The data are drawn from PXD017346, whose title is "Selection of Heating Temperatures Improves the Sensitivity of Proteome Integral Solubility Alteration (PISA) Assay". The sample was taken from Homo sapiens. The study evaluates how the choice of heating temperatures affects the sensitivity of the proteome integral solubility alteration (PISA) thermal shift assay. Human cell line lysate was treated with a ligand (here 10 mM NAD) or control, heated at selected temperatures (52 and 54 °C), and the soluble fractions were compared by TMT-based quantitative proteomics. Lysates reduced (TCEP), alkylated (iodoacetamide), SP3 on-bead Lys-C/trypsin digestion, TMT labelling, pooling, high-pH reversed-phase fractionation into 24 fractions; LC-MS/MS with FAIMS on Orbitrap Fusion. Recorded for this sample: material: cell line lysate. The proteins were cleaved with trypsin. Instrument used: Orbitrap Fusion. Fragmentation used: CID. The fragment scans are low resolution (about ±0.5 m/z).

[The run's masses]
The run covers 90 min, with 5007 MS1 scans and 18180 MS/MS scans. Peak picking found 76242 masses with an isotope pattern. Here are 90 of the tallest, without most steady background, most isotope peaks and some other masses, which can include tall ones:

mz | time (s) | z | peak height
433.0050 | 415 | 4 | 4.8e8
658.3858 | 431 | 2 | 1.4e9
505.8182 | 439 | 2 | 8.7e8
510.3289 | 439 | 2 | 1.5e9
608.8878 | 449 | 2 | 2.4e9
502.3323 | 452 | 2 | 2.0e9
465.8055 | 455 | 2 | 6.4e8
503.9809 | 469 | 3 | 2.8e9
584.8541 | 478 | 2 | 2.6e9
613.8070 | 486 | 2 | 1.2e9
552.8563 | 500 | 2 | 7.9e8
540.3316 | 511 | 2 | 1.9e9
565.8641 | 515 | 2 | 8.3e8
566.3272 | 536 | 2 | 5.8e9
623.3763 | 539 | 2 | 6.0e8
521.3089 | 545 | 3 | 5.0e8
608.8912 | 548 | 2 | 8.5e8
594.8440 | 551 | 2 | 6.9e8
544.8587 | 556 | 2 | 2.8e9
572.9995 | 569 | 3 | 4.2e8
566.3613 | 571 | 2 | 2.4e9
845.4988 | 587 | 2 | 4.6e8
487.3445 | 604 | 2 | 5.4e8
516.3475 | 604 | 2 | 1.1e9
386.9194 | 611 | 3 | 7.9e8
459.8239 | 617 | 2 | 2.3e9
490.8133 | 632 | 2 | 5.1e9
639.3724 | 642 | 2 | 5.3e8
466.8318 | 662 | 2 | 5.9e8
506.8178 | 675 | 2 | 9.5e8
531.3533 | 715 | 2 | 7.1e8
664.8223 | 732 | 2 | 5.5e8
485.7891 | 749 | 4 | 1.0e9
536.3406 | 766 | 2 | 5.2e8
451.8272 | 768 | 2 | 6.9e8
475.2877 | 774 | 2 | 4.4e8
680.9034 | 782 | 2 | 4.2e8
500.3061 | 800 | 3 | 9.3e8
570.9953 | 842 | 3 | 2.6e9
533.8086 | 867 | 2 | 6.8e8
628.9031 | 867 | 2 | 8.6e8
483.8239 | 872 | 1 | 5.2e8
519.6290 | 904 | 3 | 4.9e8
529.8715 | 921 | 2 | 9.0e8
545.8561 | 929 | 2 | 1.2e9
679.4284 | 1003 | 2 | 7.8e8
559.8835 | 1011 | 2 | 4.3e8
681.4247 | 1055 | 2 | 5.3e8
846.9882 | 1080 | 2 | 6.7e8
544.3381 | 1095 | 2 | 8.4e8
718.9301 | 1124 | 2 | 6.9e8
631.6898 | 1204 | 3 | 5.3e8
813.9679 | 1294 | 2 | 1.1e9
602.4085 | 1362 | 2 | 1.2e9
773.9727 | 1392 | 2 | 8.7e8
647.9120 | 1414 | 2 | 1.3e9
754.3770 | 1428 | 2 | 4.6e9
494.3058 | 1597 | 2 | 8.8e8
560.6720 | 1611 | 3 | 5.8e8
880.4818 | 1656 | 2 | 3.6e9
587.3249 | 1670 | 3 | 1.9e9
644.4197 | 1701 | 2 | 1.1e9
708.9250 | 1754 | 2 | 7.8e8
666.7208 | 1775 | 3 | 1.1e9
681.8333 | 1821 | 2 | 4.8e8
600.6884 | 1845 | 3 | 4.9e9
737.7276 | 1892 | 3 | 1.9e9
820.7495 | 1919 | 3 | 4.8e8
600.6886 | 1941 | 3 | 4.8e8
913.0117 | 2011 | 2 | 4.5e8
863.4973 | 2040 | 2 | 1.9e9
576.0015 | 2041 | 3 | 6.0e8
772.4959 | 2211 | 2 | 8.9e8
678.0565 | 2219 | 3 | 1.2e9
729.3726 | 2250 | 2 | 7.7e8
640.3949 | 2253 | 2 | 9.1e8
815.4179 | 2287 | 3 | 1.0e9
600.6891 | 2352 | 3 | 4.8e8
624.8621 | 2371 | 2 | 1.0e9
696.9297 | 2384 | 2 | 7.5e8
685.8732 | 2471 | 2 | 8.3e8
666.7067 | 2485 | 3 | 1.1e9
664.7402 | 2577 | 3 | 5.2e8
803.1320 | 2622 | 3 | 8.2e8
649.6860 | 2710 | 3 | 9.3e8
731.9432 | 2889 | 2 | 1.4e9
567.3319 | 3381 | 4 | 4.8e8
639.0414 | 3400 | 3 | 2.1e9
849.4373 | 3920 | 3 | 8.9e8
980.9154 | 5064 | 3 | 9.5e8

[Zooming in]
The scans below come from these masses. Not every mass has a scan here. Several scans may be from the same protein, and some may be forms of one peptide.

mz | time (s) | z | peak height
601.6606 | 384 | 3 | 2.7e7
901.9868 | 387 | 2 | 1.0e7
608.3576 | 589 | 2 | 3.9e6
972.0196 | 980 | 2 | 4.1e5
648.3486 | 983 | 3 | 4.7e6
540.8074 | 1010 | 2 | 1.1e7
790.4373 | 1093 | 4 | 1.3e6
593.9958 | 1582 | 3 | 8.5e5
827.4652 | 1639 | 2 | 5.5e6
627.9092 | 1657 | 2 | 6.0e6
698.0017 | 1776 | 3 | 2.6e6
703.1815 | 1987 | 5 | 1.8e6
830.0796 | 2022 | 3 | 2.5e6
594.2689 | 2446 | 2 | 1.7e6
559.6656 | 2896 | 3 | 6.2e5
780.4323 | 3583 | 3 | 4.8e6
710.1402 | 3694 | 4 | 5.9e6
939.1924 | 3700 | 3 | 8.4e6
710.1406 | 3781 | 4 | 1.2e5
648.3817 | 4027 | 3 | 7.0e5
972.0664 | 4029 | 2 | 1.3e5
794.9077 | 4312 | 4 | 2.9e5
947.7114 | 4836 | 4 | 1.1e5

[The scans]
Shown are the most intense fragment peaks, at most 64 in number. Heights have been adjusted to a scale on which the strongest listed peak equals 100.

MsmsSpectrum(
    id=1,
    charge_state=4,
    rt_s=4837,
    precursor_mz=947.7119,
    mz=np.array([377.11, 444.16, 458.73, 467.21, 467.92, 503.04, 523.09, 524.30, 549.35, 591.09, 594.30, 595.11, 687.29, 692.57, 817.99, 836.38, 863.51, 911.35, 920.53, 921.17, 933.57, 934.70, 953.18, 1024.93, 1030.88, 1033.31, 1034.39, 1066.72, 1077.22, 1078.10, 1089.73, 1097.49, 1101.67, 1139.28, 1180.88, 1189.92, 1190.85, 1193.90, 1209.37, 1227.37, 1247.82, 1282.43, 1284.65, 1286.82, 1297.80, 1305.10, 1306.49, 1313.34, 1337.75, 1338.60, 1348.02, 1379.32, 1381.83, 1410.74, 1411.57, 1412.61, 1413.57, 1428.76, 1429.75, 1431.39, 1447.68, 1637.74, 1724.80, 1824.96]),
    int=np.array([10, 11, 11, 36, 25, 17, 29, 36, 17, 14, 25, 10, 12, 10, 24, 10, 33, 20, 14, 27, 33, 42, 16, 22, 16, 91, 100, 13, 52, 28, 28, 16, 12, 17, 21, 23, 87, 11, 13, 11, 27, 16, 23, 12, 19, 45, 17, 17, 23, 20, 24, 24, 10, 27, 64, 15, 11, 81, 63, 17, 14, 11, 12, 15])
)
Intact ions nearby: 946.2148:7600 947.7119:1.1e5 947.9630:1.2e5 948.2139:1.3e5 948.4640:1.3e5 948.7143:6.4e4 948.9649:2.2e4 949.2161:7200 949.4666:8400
Candidate: [TMT6plex]-EIADFDIFDDPESPFSTFNFQYPNQAFK[TMT6plex] (0.90)
Protein: Cytosolic phospholipase A2 (PLA2G4A, P47712)
Labelled peaks:
- a2+, 444.16
- y6++, 467.21
- y2+, 523.09
- y3+, 594.30
- y3+ M+1, 595.11
- y5+, 836.38
- b14++ or y13++, 911.35
- b6+, 920.53
- y6+, 933.57
- y15++ or b7+, 1033.31
- y18++, 1189.92
- b19++, 1209.37
- b20++, 1282.43
- y20++, 1305.10
- b21-H2O++, 1337.75
- b10+, 1410.74

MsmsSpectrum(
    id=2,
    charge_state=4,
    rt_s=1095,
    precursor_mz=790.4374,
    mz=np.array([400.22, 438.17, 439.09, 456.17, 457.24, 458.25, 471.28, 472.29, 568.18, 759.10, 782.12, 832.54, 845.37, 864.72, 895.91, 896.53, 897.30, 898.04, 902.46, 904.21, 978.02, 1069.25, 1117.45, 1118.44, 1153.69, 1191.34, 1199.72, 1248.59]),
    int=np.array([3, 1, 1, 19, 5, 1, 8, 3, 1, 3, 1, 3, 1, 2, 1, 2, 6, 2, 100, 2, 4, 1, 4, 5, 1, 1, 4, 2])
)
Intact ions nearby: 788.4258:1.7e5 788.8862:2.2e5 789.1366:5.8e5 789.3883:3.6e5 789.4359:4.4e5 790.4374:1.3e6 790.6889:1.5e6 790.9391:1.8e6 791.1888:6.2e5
Candidate: [TMT6plex]-GLAPPPPTSASPSLLSNRPPPPARDPPSR (0.90)
Protein: WAS/WASL-interacting protein family member 2 (WIPF2, Q8TF74)
Labelled peaks:
- b2+, 400.22
- y4+, 456.17
- y4+ M+1, 457.24
- b3+, 471.28
- b3+ M+1, 472.29
- b10+, 1118.44

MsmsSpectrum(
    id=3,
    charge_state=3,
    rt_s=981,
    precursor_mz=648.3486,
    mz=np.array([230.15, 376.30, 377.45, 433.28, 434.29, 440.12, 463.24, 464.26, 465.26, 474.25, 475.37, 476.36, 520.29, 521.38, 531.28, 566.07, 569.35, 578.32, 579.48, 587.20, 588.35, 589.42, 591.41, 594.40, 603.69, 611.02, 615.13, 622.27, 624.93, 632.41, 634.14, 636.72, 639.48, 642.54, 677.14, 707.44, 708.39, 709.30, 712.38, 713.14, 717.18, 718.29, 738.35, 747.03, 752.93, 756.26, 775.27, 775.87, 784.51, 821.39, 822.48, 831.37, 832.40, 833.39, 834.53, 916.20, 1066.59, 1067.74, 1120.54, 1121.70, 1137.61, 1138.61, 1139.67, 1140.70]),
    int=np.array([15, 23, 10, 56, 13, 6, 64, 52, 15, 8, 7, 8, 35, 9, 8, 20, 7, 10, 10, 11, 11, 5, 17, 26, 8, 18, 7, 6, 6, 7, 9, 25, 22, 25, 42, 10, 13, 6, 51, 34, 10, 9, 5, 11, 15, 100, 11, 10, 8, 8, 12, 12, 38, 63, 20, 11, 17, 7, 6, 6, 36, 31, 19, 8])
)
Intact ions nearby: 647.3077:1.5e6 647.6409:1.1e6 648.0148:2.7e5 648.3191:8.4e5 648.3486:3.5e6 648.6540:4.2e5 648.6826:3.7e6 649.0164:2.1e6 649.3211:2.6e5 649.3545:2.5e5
Candidate: [TMT6plex]-EVMQATATSGFASGK[TMT6plex] (0.99)
Protein: Isoform 4 of WW domain-containing adapter protein with coiled-coil (WAC, Q9BTA9-5)
Labelled peaks:
- y1+, 376.30
- y2+, 433.28
- y2+ M+1, 434.29
- b2-H2O+, 440.12
- y3+, 520.29
- y3+ M+1, 521.38
- b8++, 531.28
- b9-H2O++, 566.07
- y10-H2O++, 569.35
- y10++, 578.32
- y4+, 591.41
- b10-H2O++, 594.40
- b10++, 603.69
- prec-H2O+++, 642.54
- b11++, 677.14
- b12++, 712.38
- y5+, 738.35
- b13-H2O++, 747.03
- b13++, 756.26

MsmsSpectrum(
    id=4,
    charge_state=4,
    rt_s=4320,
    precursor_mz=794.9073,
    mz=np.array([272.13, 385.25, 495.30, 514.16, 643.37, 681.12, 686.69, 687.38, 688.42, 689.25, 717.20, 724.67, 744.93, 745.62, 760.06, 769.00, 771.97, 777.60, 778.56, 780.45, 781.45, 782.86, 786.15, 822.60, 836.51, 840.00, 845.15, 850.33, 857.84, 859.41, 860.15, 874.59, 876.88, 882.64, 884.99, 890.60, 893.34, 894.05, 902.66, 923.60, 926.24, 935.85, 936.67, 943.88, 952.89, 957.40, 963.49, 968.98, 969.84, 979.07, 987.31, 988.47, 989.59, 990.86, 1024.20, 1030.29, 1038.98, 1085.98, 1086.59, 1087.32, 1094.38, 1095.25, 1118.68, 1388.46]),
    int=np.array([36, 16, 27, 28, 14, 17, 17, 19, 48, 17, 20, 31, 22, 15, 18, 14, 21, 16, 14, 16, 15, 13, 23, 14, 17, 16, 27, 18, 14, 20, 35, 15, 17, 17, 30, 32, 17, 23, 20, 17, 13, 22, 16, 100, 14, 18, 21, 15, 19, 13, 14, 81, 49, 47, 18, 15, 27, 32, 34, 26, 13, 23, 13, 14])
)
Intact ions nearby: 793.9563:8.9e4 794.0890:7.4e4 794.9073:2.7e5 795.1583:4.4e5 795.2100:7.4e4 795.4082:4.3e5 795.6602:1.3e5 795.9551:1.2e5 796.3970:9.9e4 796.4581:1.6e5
Candidate: [TMT6plex]-VM[Oxidation]VDSLVEQEIQTSVATLDETEELPR (0.90)
Protein: Nuclear pore complex protein Nup107 (NUP107, P57740)
Labelled peaks:
- y2+, 272.13
- y3+, 385.25
- y4+, 514.16
- y5+, 643.37
- b10++, 688.42
- b5+, 777.60
- y15++, 845.15
- b13++, 859.41
- b6+, 890.60
- b14-H2O++, 894.05
- b15-H2O++, 943.88
- b15++, 952.89
- b16-H2O++, 979.07
- y8+, 988.47
- y18++, 1030.29
- b17++, 1038.98
- b18++, 1095.25
- b8+, 1118.68

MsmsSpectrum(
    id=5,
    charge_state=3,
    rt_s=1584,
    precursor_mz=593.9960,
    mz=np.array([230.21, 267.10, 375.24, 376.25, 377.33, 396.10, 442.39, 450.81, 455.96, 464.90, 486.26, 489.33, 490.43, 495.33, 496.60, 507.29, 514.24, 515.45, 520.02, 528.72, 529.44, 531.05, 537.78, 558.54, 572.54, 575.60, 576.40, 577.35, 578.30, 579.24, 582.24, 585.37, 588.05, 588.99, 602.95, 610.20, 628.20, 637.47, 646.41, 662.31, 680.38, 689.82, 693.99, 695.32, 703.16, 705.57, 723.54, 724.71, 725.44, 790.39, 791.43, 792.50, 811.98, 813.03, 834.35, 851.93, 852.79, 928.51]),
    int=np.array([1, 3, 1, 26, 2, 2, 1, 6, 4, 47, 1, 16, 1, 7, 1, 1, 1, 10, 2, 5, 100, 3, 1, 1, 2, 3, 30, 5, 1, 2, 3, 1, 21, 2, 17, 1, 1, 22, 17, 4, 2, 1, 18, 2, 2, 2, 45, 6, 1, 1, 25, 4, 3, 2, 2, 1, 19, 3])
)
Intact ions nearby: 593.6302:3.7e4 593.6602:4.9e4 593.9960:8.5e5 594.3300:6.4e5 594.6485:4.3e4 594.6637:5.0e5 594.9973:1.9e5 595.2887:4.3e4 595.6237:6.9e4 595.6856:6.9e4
Candidate: [TMT6plex]-ISTMEHEFSIK[TMT6plex] (0.99)
Protein: Sodium channel and clathrin linker 1 (SCLT1, Q96NL6)
Labelled peaks:
- y1+, 376.25
- y1+ M+1, 377.33
- b6++, 464.90
- y2+, 489.33
- y2+ M+1, 490.43
- y6++, 495.33
- b7++, 529.44
- y3+, 576.40
- y3+ M+1, 577.35
- prec-H2O+++, 588.05
- b8++, 602.95
- b9-H2O++, 637.47
- b9++, 646.41
- b4+, 662.31
- b10-H2O++, 693.99
- y4+, 723.54
- y4+ M+1, 724.71
- b5+, 791.43
- b5+ M+1, 792.50
- b6+, 928.51

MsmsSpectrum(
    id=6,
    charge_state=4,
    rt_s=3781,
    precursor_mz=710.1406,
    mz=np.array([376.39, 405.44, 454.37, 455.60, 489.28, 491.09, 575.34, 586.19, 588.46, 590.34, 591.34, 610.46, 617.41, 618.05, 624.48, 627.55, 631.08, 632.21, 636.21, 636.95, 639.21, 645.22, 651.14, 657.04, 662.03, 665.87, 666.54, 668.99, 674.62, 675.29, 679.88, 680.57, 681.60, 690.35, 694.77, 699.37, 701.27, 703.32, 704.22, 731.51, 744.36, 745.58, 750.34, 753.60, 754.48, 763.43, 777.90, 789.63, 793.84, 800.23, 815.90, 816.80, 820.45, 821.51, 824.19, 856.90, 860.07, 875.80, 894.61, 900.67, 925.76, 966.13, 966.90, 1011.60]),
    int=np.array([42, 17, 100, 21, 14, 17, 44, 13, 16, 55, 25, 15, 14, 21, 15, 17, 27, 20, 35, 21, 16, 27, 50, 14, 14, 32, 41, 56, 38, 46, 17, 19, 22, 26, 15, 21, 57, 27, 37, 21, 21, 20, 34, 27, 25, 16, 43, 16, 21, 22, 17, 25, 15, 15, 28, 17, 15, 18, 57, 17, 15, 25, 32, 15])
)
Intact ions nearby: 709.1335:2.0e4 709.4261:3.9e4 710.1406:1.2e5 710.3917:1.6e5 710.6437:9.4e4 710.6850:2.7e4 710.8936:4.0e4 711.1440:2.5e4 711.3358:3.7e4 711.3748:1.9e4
Candidate: unknown

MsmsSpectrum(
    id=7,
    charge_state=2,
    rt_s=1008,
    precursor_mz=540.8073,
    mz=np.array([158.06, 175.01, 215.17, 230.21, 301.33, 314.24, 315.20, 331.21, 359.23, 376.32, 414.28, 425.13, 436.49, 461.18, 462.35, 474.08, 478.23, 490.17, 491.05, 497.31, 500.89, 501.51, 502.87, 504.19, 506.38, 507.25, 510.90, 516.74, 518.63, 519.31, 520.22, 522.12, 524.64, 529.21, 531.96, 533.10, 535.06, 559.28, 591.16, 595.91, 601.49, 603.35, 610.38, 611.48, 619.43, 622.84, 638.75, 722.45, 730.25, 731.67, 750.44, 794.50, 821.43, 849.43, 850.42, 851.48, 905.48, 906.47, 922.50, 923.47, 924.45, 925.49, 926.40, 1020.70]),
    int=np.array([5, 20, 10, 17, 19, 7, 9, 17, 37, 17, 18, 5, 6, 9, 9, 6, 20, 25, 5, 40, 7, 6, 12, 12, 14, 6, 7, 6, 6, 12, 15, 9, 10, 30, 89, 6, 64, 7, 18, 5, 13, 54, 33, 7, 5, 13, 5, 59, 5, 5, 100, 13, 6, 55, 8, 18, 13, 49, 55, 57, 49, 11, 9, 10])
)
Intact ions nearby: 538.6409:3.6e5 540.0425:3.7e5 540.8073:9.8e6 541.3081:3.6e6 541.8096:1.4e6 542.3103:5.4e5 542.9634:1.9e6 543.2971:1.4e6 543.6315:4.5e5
Candidate: [TMT6plex]-EMIFVGR (0.99)
Protein: Centrosomal protein of 170 kDa (CEP170, Q5SW79)
Labelled peaks:
- y1-NH3+, 158.06
- y1+, 175.01
- y2-NH3+, 215.17
- y3-NH3+, 314.24
- y3+ or a1+, 331.21
- b1+, 359.23
- y4-NH3+, 461.18
- a2+, 462.35
- y4+, 478.23
- b2+, 490.17
- b2+ M+1, 491.05
- prec-H2O++, 531.96
- b3+, 603.35
- y6+, 722.45
- b4+, 750.44
- a5+, 821.43
- b5+, 849.43
- b5+ M+1, 850.42
- b6+, 906.47

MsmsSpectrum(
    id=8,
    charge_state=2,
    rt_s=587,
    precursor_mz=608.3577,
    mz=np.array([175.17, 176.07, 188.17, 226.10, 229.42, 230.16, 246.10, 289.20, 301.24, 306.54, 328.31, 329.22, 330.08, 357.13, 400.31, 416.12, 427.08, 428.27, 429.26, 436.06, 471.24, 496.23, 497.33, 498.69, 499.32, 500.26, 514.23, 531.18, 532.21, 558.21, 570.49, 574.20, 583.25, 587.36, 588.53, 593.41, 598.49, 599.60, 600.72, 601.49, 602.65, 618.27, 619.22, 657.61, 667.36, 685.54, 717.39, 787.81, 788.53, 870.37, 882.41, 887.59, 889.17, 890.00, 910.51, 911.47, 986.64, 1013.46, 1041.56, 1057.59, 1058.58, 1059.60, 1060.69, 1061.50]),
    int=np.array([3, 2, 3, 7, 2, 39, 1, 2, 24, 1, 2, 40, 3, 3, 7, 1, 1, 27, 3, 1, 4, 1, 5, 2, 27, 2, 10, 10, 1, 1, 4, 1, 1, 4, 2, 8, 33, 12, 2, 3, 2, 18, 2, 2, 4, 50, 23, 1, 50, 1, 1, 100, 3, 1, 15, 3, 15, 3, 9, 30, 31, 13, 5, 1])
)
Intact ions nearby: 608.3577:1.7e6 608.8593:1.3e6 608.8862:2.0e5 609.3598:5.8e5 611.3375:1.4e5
Candidate: [TMT6plex]-VVAVSPQMR (0.99)
Protein: Transformation/transcription domain-associated protein (TRRAP, Q9Y4A5)
Labelled peaks:
- y1+, 175.17
- y2-NH3+, 289.20
- a1+, 301.24
- b1+, 329.22
- a2+, 400.31
- b2+, 428.27
- b2+ M+1, 429.26
- a3+, 471.24
- b3+, 499.32
- b3+ M+1, 500.26
- y4-NH3+, 514.23
- y4+, 531.18
- y4+ M+1, 532.21
- a4+, 570.49
- b4+, 598.49
- y5+, 618.27
- y5+ M+1, 619.22
- b5-H2O+, 667.36
- b5+, 685.54
- y6+, 717.39
- y7+, 788.53
- y8+, 887.59
- b7+, 910.51
- b7+ M+1, 911.47
- b8+, 1041.56

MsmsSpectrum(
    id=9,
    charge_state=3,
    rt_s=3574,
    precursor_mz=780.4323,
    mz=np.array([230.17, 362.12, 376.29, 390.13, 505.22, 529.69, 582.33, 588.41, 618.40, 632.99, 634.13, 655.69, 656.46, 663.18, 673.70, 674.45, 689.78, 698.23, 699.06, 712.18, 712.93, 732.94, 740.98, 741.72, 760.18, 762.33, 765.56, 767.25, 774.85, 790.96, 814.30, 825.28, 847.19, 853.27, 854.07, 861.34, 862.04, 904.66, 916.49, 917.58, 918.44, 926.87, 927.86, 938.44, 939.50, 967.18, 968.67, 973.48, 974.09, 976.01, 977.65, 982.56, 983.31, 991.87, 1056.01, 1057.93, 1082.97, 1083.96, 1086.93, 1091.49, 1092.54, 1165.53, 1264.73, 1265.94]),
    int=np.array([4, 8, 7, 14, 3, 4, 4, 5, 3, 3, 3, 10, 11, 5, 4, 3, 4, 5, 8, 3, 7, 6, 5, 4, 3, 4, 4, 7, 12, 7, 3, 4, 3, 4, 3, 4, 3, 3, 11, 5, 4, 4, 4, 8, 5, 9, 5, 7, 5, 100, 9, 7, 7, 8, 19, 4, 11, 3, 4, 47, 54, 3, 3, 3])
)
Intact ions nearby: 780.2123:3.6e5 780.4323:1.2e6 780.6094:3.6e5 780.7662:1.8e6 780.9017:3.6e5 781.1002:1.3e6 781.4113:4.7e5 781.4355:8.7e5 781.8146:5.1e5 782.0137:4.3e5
Candidate: no reliable match

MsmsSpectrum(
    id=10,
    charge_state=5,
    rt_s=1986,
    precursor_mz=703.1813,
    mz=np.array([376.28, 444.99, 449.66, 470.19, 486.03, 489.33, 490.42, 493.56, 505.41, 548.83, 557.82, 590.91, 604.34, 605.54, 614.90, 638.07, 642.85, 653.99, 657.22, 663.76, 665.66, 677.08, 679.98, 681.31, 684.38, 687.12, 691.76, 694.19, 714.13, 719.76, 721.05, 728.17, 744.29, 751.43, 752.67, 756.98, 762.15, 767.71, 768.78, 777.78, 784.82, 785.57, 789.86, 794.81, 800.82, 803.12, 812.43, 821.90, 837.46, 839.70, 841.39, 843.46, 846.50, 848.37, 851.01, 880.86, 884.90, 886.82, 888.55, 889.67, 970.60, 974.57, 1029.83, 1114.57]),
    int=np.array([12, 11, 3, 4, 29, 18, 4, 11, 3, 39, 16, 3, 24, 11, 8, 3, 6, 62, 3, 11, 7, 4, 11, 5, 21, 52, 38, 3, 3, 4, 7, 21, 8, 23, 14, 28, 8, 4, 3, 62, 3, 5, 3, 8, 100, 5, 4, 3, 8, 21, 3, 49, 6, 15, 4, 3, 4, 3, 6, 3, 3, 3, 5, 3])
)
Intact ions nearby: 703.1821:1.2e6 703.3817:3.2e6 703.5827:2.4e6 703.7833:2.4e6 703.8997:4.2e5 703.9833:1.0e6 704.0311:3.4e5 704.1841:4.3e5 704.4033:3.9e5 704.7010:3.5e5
Candidate: [TMT6plex]-RILNEDGSPNLDFK[TMT6plex]PEDQPHFDIK[TMT6plex] (0.99)
Protein: Neudesin (NENF, Q9UMX5)
Labelled peaks:
- y1+, 376.28
- y5++, 444.99
- b6++, 486.03
- y2+, 489.33
- y2+ M+1, 490.42
- y6++, 493.56
- y3+, 604.34
- y3+ M+1, 605.54
- y12+++, 653.99
- b10++, 663.76
- b14+++, 687.12
- y10++, 728.17
- y4+, 751.43
- b12++, 777.78
- b18+++, 843.46
- y18+++, 848.37
- b13++, 851.01
- y5+, 888.55
- y5+ M+1, 889.67
- b6+, 970.60
- b8+, 1114.57

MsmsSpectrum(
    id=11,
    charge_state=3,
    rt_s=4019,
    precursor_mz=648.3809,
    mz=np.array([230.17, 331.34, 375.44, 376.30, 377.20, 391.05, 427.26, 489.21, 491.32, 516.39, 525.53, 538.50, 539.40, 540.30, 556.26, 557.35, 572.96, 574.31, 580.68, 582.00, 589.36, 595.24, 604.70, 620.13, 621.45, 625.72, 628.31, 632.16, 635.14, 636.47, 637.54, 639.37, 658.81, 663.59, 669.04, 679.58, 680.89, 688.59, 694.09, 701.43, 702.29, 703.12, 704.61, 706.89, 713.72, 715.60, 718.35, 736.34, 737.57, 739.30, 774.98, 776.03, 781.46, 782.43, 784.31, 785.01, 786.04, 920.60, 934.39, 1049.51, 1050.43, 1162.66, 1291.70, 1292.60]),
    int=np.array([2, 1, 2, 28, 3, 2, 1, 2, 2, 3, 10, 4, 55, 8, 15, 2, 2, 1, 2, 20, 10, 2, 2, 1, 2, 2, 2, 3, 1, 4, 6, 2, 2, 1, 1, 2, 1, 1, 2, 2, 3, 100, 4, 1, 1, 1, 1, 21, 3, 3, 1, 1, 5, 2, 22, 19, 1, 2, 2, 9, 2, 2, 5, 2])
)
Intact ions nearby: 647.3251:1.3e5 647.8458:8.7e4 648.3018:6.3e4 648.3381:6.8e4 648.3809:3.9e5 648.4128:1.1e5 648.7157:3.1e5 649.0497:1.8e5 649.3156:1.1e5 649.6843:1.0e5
Candidate: [TMT6plex]-FVIFPTDLEIYK[TMT6plex] (0.99)
Protein: Protein mono-ADP-ribosyltransferase PARP9 (PARP9, Q8IXQ6)
Labelled peaks:
- y1+, 376.30
- b7-H2O++, 516.39
- b7++, 525.53
- y2+, 539.40
- y2+ M+1, 540.30
- y7++, 556.26
- b8++, 582.00
- b3+, 589.36
- b9-H2O++, 637.54
- b10-H2O++, 694.09
- b10++, 703.12
- b4+, 736.34
- y4+, 781.46
- y4+ M+1, 782.43
- b11++ or y11++, 784.31
- b7+, 1049.51
- b7+ M+1, 1050.43
- b8+, 1162.66
- b9+, 1291.70
- b9+ M+1, 1292.60

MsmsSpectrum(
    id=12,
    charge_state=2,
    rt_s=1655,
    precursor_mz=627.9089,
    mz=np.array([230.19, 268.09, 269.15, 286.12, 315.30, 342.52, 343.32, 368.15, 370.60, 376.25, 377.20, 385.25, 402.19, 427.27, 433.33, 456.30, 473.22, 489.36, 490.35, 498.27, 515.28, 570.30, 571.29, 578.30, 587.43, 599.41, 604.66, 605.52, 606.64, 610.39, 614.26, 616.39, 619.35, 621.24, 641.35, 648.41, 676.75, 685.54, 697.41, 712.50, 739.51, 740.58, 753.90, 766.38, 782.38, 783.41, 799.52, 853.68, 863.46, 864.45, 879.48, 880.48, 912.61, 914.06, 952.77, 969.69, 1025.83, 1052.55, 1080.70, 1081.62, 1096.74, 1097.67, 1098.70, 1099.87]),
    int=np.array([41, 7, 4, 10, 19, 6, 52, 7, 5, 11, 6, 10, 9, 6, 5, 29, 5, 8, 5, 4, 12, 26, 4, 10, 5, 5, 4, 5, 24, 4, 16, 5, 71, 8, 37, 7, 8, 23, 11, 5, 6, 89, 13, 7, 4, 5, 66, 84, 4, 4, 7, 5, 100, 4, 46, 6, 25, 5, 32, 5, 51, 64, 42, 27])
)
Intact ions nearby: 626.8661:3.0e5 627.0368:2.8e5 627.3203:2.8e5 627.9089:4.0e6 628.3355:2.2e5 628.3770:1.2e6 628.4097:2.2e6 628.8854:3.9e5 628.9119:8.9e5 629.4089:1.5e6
Candidate: [TMT6plex]-LLNAVIVQR (0.99)
Protein: NSFL1 cofactor p47 (NSFL1C, Q9UNZ2)
Labelled peaks:
- y2-NH3+, 286.12
- a1+, 315.30
- b1+, 343.32
- y3-NH3+, 385.25
- y3+, 402.19
- b2+, 456.30
- y4-NH3+, 498.27
- y4+, 515.28
- b3+, 570.30
- b3+ M+1, 571.29
- y5+, 614.26
- prec-H2O++, 619.35
- b4+, 641.35
- y6+, 685.54
- a5+, 712.50
- b5+, 740.58
- y7+, 799.52
- b6+, 853.68
- y8+, 912.61
- b7+, 952.77
- b8+, 1080.70
- b8+ M+1, 1081.62

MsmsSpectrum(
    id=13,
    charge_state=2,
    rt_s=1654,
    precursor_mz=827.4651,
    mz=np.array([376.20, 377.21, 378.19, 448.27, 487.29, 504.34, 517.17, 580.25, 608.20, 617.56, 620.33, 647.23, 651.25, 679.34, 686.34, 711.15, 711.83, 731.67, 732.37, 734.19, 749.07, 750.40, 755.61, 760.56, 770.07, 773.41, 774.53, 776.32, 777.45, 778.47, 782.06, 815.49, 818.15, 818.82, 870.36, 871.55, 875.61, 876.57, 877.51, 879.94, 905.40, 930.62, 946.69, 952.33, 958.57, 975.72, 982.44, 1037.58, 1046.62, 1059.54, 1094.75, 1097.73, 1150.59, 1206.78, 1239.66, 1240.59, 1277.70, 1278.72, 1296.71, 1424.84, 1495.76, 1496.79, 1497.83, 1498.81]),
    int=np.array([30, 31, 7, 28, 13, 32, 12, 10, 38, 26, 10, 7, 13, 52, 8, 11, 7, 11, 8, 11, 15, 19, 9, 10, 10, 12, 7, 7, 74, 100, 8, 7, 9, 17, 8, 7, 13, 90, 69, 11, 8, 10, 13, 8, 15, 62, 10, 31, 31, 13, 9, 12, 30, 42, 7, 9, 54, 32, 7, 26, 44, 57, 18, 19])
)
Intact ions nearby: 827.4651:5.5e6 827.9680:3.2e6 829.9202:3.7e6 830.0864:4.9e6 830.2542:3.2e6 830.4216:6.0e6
Candidate: [TMT6plex]-FAC[Carbamidomethyl]AVVC[Carbamidomethyl]IQK[TMT6plex] (0.99)
Protein: ATP-binding cassette sub-family E member 1 (ABCE1, P61221)
Labelled peaks:
- y1+, 376.20
- b1+, 377.21
- b1+ M+1, 378.19
- b2+, 448.27
- y2-NH3+, 487.29
- y2+, 504.34
- a3+, 580.25
- b3+, 608.20
- y3+, 617.56
- b4+, 679.34
- a5+, 750.40
- y4+, 777.45
- b5+, 778.47
- y5+, 876.57
- y6-NH3+, 958.57
- y6+, 975.72
- b7+, 1037.58
- y7+, 1046.62
- b8+, 1150.59
- y8+, 1206.78
- y9+, 1277.70

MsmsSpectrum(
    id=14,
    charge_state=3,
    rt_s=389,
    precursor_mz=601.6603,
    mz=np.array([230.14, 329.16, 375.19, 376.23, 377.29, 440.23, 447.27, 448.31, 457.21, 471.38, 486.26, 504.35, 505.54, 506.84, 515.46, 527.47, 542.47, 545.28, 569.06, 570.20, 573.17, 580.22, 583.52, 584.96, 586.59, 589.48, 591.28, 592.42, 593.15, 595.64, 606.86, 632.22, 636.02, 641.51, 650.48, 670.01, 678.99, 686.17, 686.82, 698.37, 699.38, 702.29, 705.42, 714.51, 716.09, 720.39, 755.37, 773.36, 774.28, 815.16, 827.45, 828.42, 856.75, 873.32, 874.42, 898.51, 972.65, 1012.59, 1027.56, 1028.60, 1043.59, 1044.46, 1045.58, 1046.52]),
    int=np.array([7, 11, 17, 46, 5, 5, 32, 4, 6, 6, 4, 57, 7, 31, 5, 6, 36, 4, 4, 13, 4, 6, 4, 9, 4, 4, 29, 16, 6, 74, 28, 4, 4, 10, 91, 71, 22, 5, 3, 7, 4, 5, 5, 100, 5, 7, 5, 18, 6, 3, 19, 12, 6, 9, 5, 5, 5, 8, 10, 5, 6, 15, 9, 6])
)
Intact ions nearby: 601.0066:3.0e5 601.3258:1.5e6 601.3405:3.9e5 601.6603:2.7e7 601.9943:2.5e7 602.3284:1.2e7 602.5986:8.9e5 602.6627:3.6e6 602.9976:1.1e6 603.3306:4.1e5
Candidate: [TMT6plex]-VNGDASPAAAESGAK[TMT6plex] (0.99)
Protein: Myristoylated alanine-rich C-kinase substrate (MARCKS, P29966)
Labelled peaks:
- b1+, 329.16
- y1+, 376.23
- y1+ M+1, 377.29
- y2+, 447.27
- y2+ M+1, 448.31
- b8++, 471.38
- y3-H2O+, 486.26
- y3+, 504.35
- y3+ M+1, 505.54
- b9++, 506.84
- b10++, 542.47
- y4+, 591.28
- prec-H2O+++, 595.64
- b11++, 606.86
- b12-H2O++, 641.51
- b12++, 650.48
- b13-H2O++, 670.01
- b13++, 678.99
- b14++, 714.51
- y5+, 720.39
- b6-H2O+, 755.37
- b6+, 773.36
- b6+ M+1, 774.28

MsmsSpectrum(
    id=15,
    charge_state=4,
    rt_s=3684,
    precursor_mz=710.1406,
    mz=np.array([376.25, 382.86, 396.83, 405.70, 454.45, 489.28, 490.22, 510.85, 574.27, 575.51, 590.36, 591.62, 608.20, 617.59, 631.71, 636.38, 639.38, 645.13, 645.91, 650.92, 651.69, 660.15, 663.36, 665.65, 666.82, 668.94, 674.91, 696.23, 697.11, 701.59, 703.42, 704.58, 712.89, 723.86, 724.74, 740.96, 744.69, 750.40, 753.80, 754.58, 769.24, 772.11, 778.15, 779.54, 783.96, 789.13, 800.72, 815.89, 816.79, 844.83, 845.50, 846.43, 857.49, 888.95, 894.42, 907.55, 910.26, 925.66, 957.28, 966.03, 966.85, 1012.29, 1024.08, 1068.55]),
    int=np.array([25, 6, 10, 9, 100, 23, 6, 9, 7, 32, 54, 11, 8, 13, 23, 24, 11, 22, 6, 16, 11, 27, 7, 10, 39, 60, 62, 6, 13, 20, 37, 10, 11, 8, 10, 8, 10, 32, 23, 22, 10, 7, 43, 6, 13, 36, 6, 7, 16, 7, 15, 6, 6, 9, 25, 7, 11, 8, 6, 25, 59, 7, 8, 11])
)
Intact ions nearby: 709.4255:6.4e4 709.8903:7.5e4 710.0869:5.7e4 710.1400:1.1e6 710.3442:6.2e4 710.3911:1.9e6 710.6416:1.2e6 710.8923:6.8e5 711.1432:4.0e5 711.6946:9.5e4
Candidate: no peptide assigned

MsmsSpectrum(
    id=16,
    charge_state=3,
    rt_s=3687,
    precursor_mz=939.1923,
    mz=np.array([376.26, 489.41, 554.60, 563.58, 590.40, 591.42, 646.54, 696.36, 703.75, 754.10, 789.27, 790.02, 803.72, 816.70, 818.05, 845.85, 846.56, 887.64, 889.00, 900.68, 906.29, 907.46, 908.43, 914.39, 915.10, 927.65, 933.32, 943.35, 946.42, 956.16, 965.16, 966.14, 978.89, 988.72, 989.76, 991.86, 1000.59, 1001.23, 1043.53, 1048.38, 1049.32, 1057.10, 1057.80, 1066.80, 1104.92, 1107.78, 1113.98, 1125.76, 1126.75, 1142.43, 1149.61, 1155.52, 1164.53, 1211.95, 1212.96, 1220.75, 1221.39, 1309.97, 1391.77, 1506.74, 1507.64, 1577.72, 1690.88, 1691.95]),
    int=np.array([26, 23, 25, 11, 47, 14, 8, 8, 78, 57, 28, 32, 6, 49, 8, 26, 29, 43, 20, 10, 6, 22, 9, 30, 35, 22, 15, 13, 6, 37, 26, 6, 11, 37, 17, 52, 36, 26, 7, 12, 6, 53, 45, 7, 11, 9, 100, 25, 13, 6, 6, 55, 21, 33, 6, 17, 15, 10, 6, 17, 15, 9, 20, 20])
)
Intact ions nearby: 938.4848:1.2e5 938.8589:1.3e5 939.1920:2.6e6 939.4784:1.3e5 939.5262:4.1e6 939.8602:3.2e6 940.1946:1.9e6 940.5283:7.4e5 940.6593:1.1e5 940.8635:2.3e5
Candidate: [TMT6plex]-RYNEDLELEDAIHTAILTLK[TMT6plex] (0.99)
Protein: Proteasome subunit alpha type-2 (PSMA2, P25787)
Labelled peaks:
- y1+, 376.26
- y2+, 489.41
- y8++, 563.58
- y3+, 590.40
- y3+ M+1, 591.42
- y10-H2O++, 646.54
- b9++, 696.36
- b10++, 754.10
- b11++, 789.27
- y5+, 816.70
- b12++, 845.85
- y6+, 887.64
- b5+, 907.46
- b5+ M+1, 908.43
- b13++, 914.39
- prec-H2O+++, 933.32
- b14-H2O++, 956.16
- b14++, 965.16
- y7+, 988.72
- y7+ M+1, 989.76
- b15++, 1000.59
- b16++, 1057.10
- y8-H2O+, 1107.78
- b17++, 1113.98
- y8+, 1125.76
- y8+ M+1, 1126.75
- b7+, 1149.61
- b18++, 1164.53
- b19-H2O++, 1211.95
- b19++ or y9-H2O+, 1220.75
- y10+, 1309.97
- b9+, 1391.77
- b10+, 1506.74
- b10+ M+1, 1507.64
- b11+, 1577.72
- b12+, 1690.88
- b12+ M+1, 1691.95

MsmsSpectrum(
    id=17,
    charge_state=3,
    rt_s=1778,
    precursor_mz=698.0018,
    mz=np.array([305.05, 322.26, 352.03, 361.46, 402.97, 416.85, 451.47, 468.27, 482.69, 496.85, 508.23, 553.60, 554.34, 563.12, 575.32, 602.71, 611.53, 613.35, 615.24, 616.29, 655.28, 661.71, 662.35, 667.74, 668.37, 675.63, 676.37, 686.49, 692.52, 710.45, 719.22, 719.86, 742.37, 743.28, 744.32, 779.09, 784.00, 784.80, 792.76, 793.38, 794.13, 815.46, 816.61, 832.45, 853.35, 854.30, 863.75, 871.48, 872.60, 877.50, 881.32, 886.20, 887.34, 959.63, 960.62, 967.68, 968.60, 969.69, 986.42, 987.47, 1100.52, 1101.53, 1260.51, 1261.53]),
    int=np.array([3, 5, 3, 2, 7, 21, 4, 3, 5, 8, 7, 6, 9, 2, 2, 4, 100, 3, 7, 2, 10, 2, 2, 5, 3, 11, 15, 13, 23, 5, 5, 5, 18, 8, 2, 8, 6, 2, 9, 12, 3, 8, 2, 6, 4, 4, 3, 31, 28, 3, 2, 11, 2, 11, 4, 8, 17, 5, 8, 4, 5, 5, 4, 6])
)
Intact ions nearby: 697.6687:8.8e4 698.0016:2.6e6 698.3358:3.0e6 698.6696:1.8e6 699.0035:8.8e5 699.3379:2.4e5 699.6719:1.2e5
Candidate: [TMT6plex]-RVFAEC[Carbamidomethyl]NDESFWFR (0.99)
Protein: OCIA domain-containing protein 1 (OCIAD1, Q9NX40)
Labelled peaks:
- y2+, 322.26
- b5++, 416.85
- b2-NH3+, 468.27
- b6++, 496.85
- y3+, 508.23
- b8++, 611.53
- y4+, 655.28
- b9++, 675.63
- y10-H2O++ or b4-NH3+, 686.49
- y5+, 742.37
- y5+ M+1, 743.28
- b11++, 792.76
- b5-NH3+, 815.46
- b5-NH3+ M+1, 816.61
- b5+, 832.45
- y6-H2O+, 853.35
- y6+, 871.48
- b12++, 886.20
- b13++, 959.63
- y7+, 986.42
- y7+ M+1, 987.47
- y8+, 1100.52
- y9+, 1260.51

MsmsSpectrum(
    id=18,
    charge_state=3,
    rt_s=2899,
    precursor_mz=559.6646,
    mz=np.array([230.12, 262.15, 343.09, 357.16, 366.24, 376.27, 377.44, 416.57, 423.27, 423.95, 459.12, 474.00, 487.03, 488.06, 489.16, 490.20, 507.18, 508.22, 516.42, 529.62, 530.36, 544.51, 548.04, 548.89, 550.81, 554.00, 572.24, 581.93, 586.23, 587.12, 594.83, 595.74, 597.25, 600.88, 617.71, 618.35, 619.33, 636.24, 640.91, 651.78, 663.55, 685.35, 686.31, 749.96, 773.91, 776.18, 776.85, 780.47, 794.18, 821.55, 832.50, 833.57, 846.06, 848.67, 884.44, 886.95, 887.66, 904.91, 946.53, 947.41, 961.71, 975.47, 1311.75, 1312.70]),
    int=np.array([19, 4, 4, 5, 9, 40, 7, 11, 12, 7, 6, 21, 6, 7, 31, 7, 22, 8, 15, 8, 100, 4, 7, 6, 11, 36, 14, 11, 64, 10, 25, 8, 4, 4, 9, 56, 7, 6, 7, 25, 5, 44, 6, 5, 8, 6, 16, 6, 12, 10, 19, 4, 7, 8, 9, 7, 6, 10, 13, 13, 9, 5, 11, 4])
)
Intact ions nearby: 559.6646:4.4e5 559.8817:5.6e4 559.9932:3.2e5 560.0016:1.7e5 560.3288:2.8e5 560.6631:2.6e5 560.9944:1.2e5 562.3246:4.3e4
Candidate: [TMT6plex]-K[TMT6plex]EDDLNQK[TMT6plex] (0.99)
Protein: Inhibitor of growth protein 2 (ING2, Q9H160)
Labelled peaks:
- y4++, 366.24
- y1+, 376.27
- y1+ M+1, 377.44
- b3++, 416.57
- y5++, 423.95
- b4++, 474.00
- b5++, 530.36
- prec-H2O+++, 554.00
- y3+, 618.35
- y3+ M+1, 619.33
- b7++, 651.78
- b4+, 946.53
- y6+, 961.71

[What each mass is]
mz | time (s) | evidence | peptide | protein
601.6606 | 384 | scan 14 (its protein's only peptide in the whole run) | [TMT6plex]-VNGDASPAAAESGAK[TMT6plex] | MARCKS (rests on one peptide)
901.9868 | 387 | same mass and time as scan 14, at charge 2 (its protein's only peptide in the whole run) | [TMT6plex]-VNGDASPAAAESGAK[TMT6plex] | MARCKS (rests on one peptide)
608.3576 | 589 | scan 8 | [TMT6plex]-VVAVSPQMR | TRRAP
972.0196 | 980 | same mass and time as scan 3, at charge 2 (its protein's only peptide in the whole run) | [TMT6plex]-EVMQATATSGFASGK[TMT6plex] | WAC (rests on one peptide)
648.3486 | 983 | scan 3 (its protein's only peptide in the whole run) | [TMT6plex]-EVMQATATSGFASGK[TMT6plex] | WAC (rests on one peptide)
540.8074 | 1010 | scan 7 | [TMT6plex]-EMIFVGR | CEP170
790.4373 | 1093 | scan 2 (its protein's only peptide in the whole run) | [TMT6plex]-GLAPPPPTSASPSLLSNRPPPPARDPPSR | WIPF2 (rests on one peptide)
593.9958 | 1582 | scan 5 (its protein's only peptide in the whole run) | [TMT6plex]-ISTMEHEFSIK[TMT6plex] | SCLT1 (rests on one peptide)
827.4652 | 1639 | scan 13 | [TMT6plex]-FAC[Carbamidomethyl]AVVC[Carbamidomethyl]IQK[TMT6plex] | ABCE1
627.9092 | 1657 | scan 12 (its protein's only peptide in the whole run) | [TMT6plex]-LLNAVIVQR | NSFL1C (rests on one peptide)
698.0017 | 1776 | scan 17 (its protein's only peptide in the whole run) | [TMT6plex]-RVFAEC[Carbamidomethyl]NDESFWFR | OCIAD1 (rests on one peptide)
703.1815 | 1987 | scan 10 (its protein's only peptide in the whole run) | [TMT6plex]-RILNEDGSPNLDFK[TMT6plex]PEDQPHFDIK[TMT6plex] | NENF (rests on one peptide)
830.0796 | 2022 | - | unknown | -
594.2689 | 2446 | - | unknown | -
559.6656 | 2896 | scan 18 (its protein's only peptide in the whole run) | [TMT6plex]-K[TMT6plex]EDDLNQK[TMT6plex] | ING2 (rests on one peptide)
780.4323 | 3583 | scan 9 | unknown | -
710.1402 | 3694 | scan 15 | unknown | -
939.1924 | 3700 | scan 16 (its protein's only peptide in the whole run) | [TMT6plex]-RYNEDLELEDAIHTAILTLK[TMT6plex] | PSMA2 (rests on one peptide)
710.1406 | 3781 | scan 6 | unknown | -
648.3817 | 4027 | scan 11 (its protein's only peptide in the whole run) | [TMT6plex]-FVIFPTDLEIYK[TMT6plex] | PARP9 (rests on one peptide)
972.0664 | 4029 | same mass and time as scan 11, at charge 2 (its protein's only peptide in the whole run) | [TMT6plex]-FVIFPTDLEIYK[TMT6plex] | PARP9 (rests on one peptide)
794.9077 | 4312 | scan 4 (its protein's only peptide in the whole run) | [TMT6plex]-VM[Oxidation]VDSLVEQEIQTSVATLDETEELPR | NUP107 (rests on one peptide)
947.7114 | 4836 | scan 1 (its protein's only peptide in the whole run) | [TMT6plex]-EIADFDIFDDPESPFSTFNFQYPNQAFK[TMT6plex] | PLA2G4A (rests on one peptide)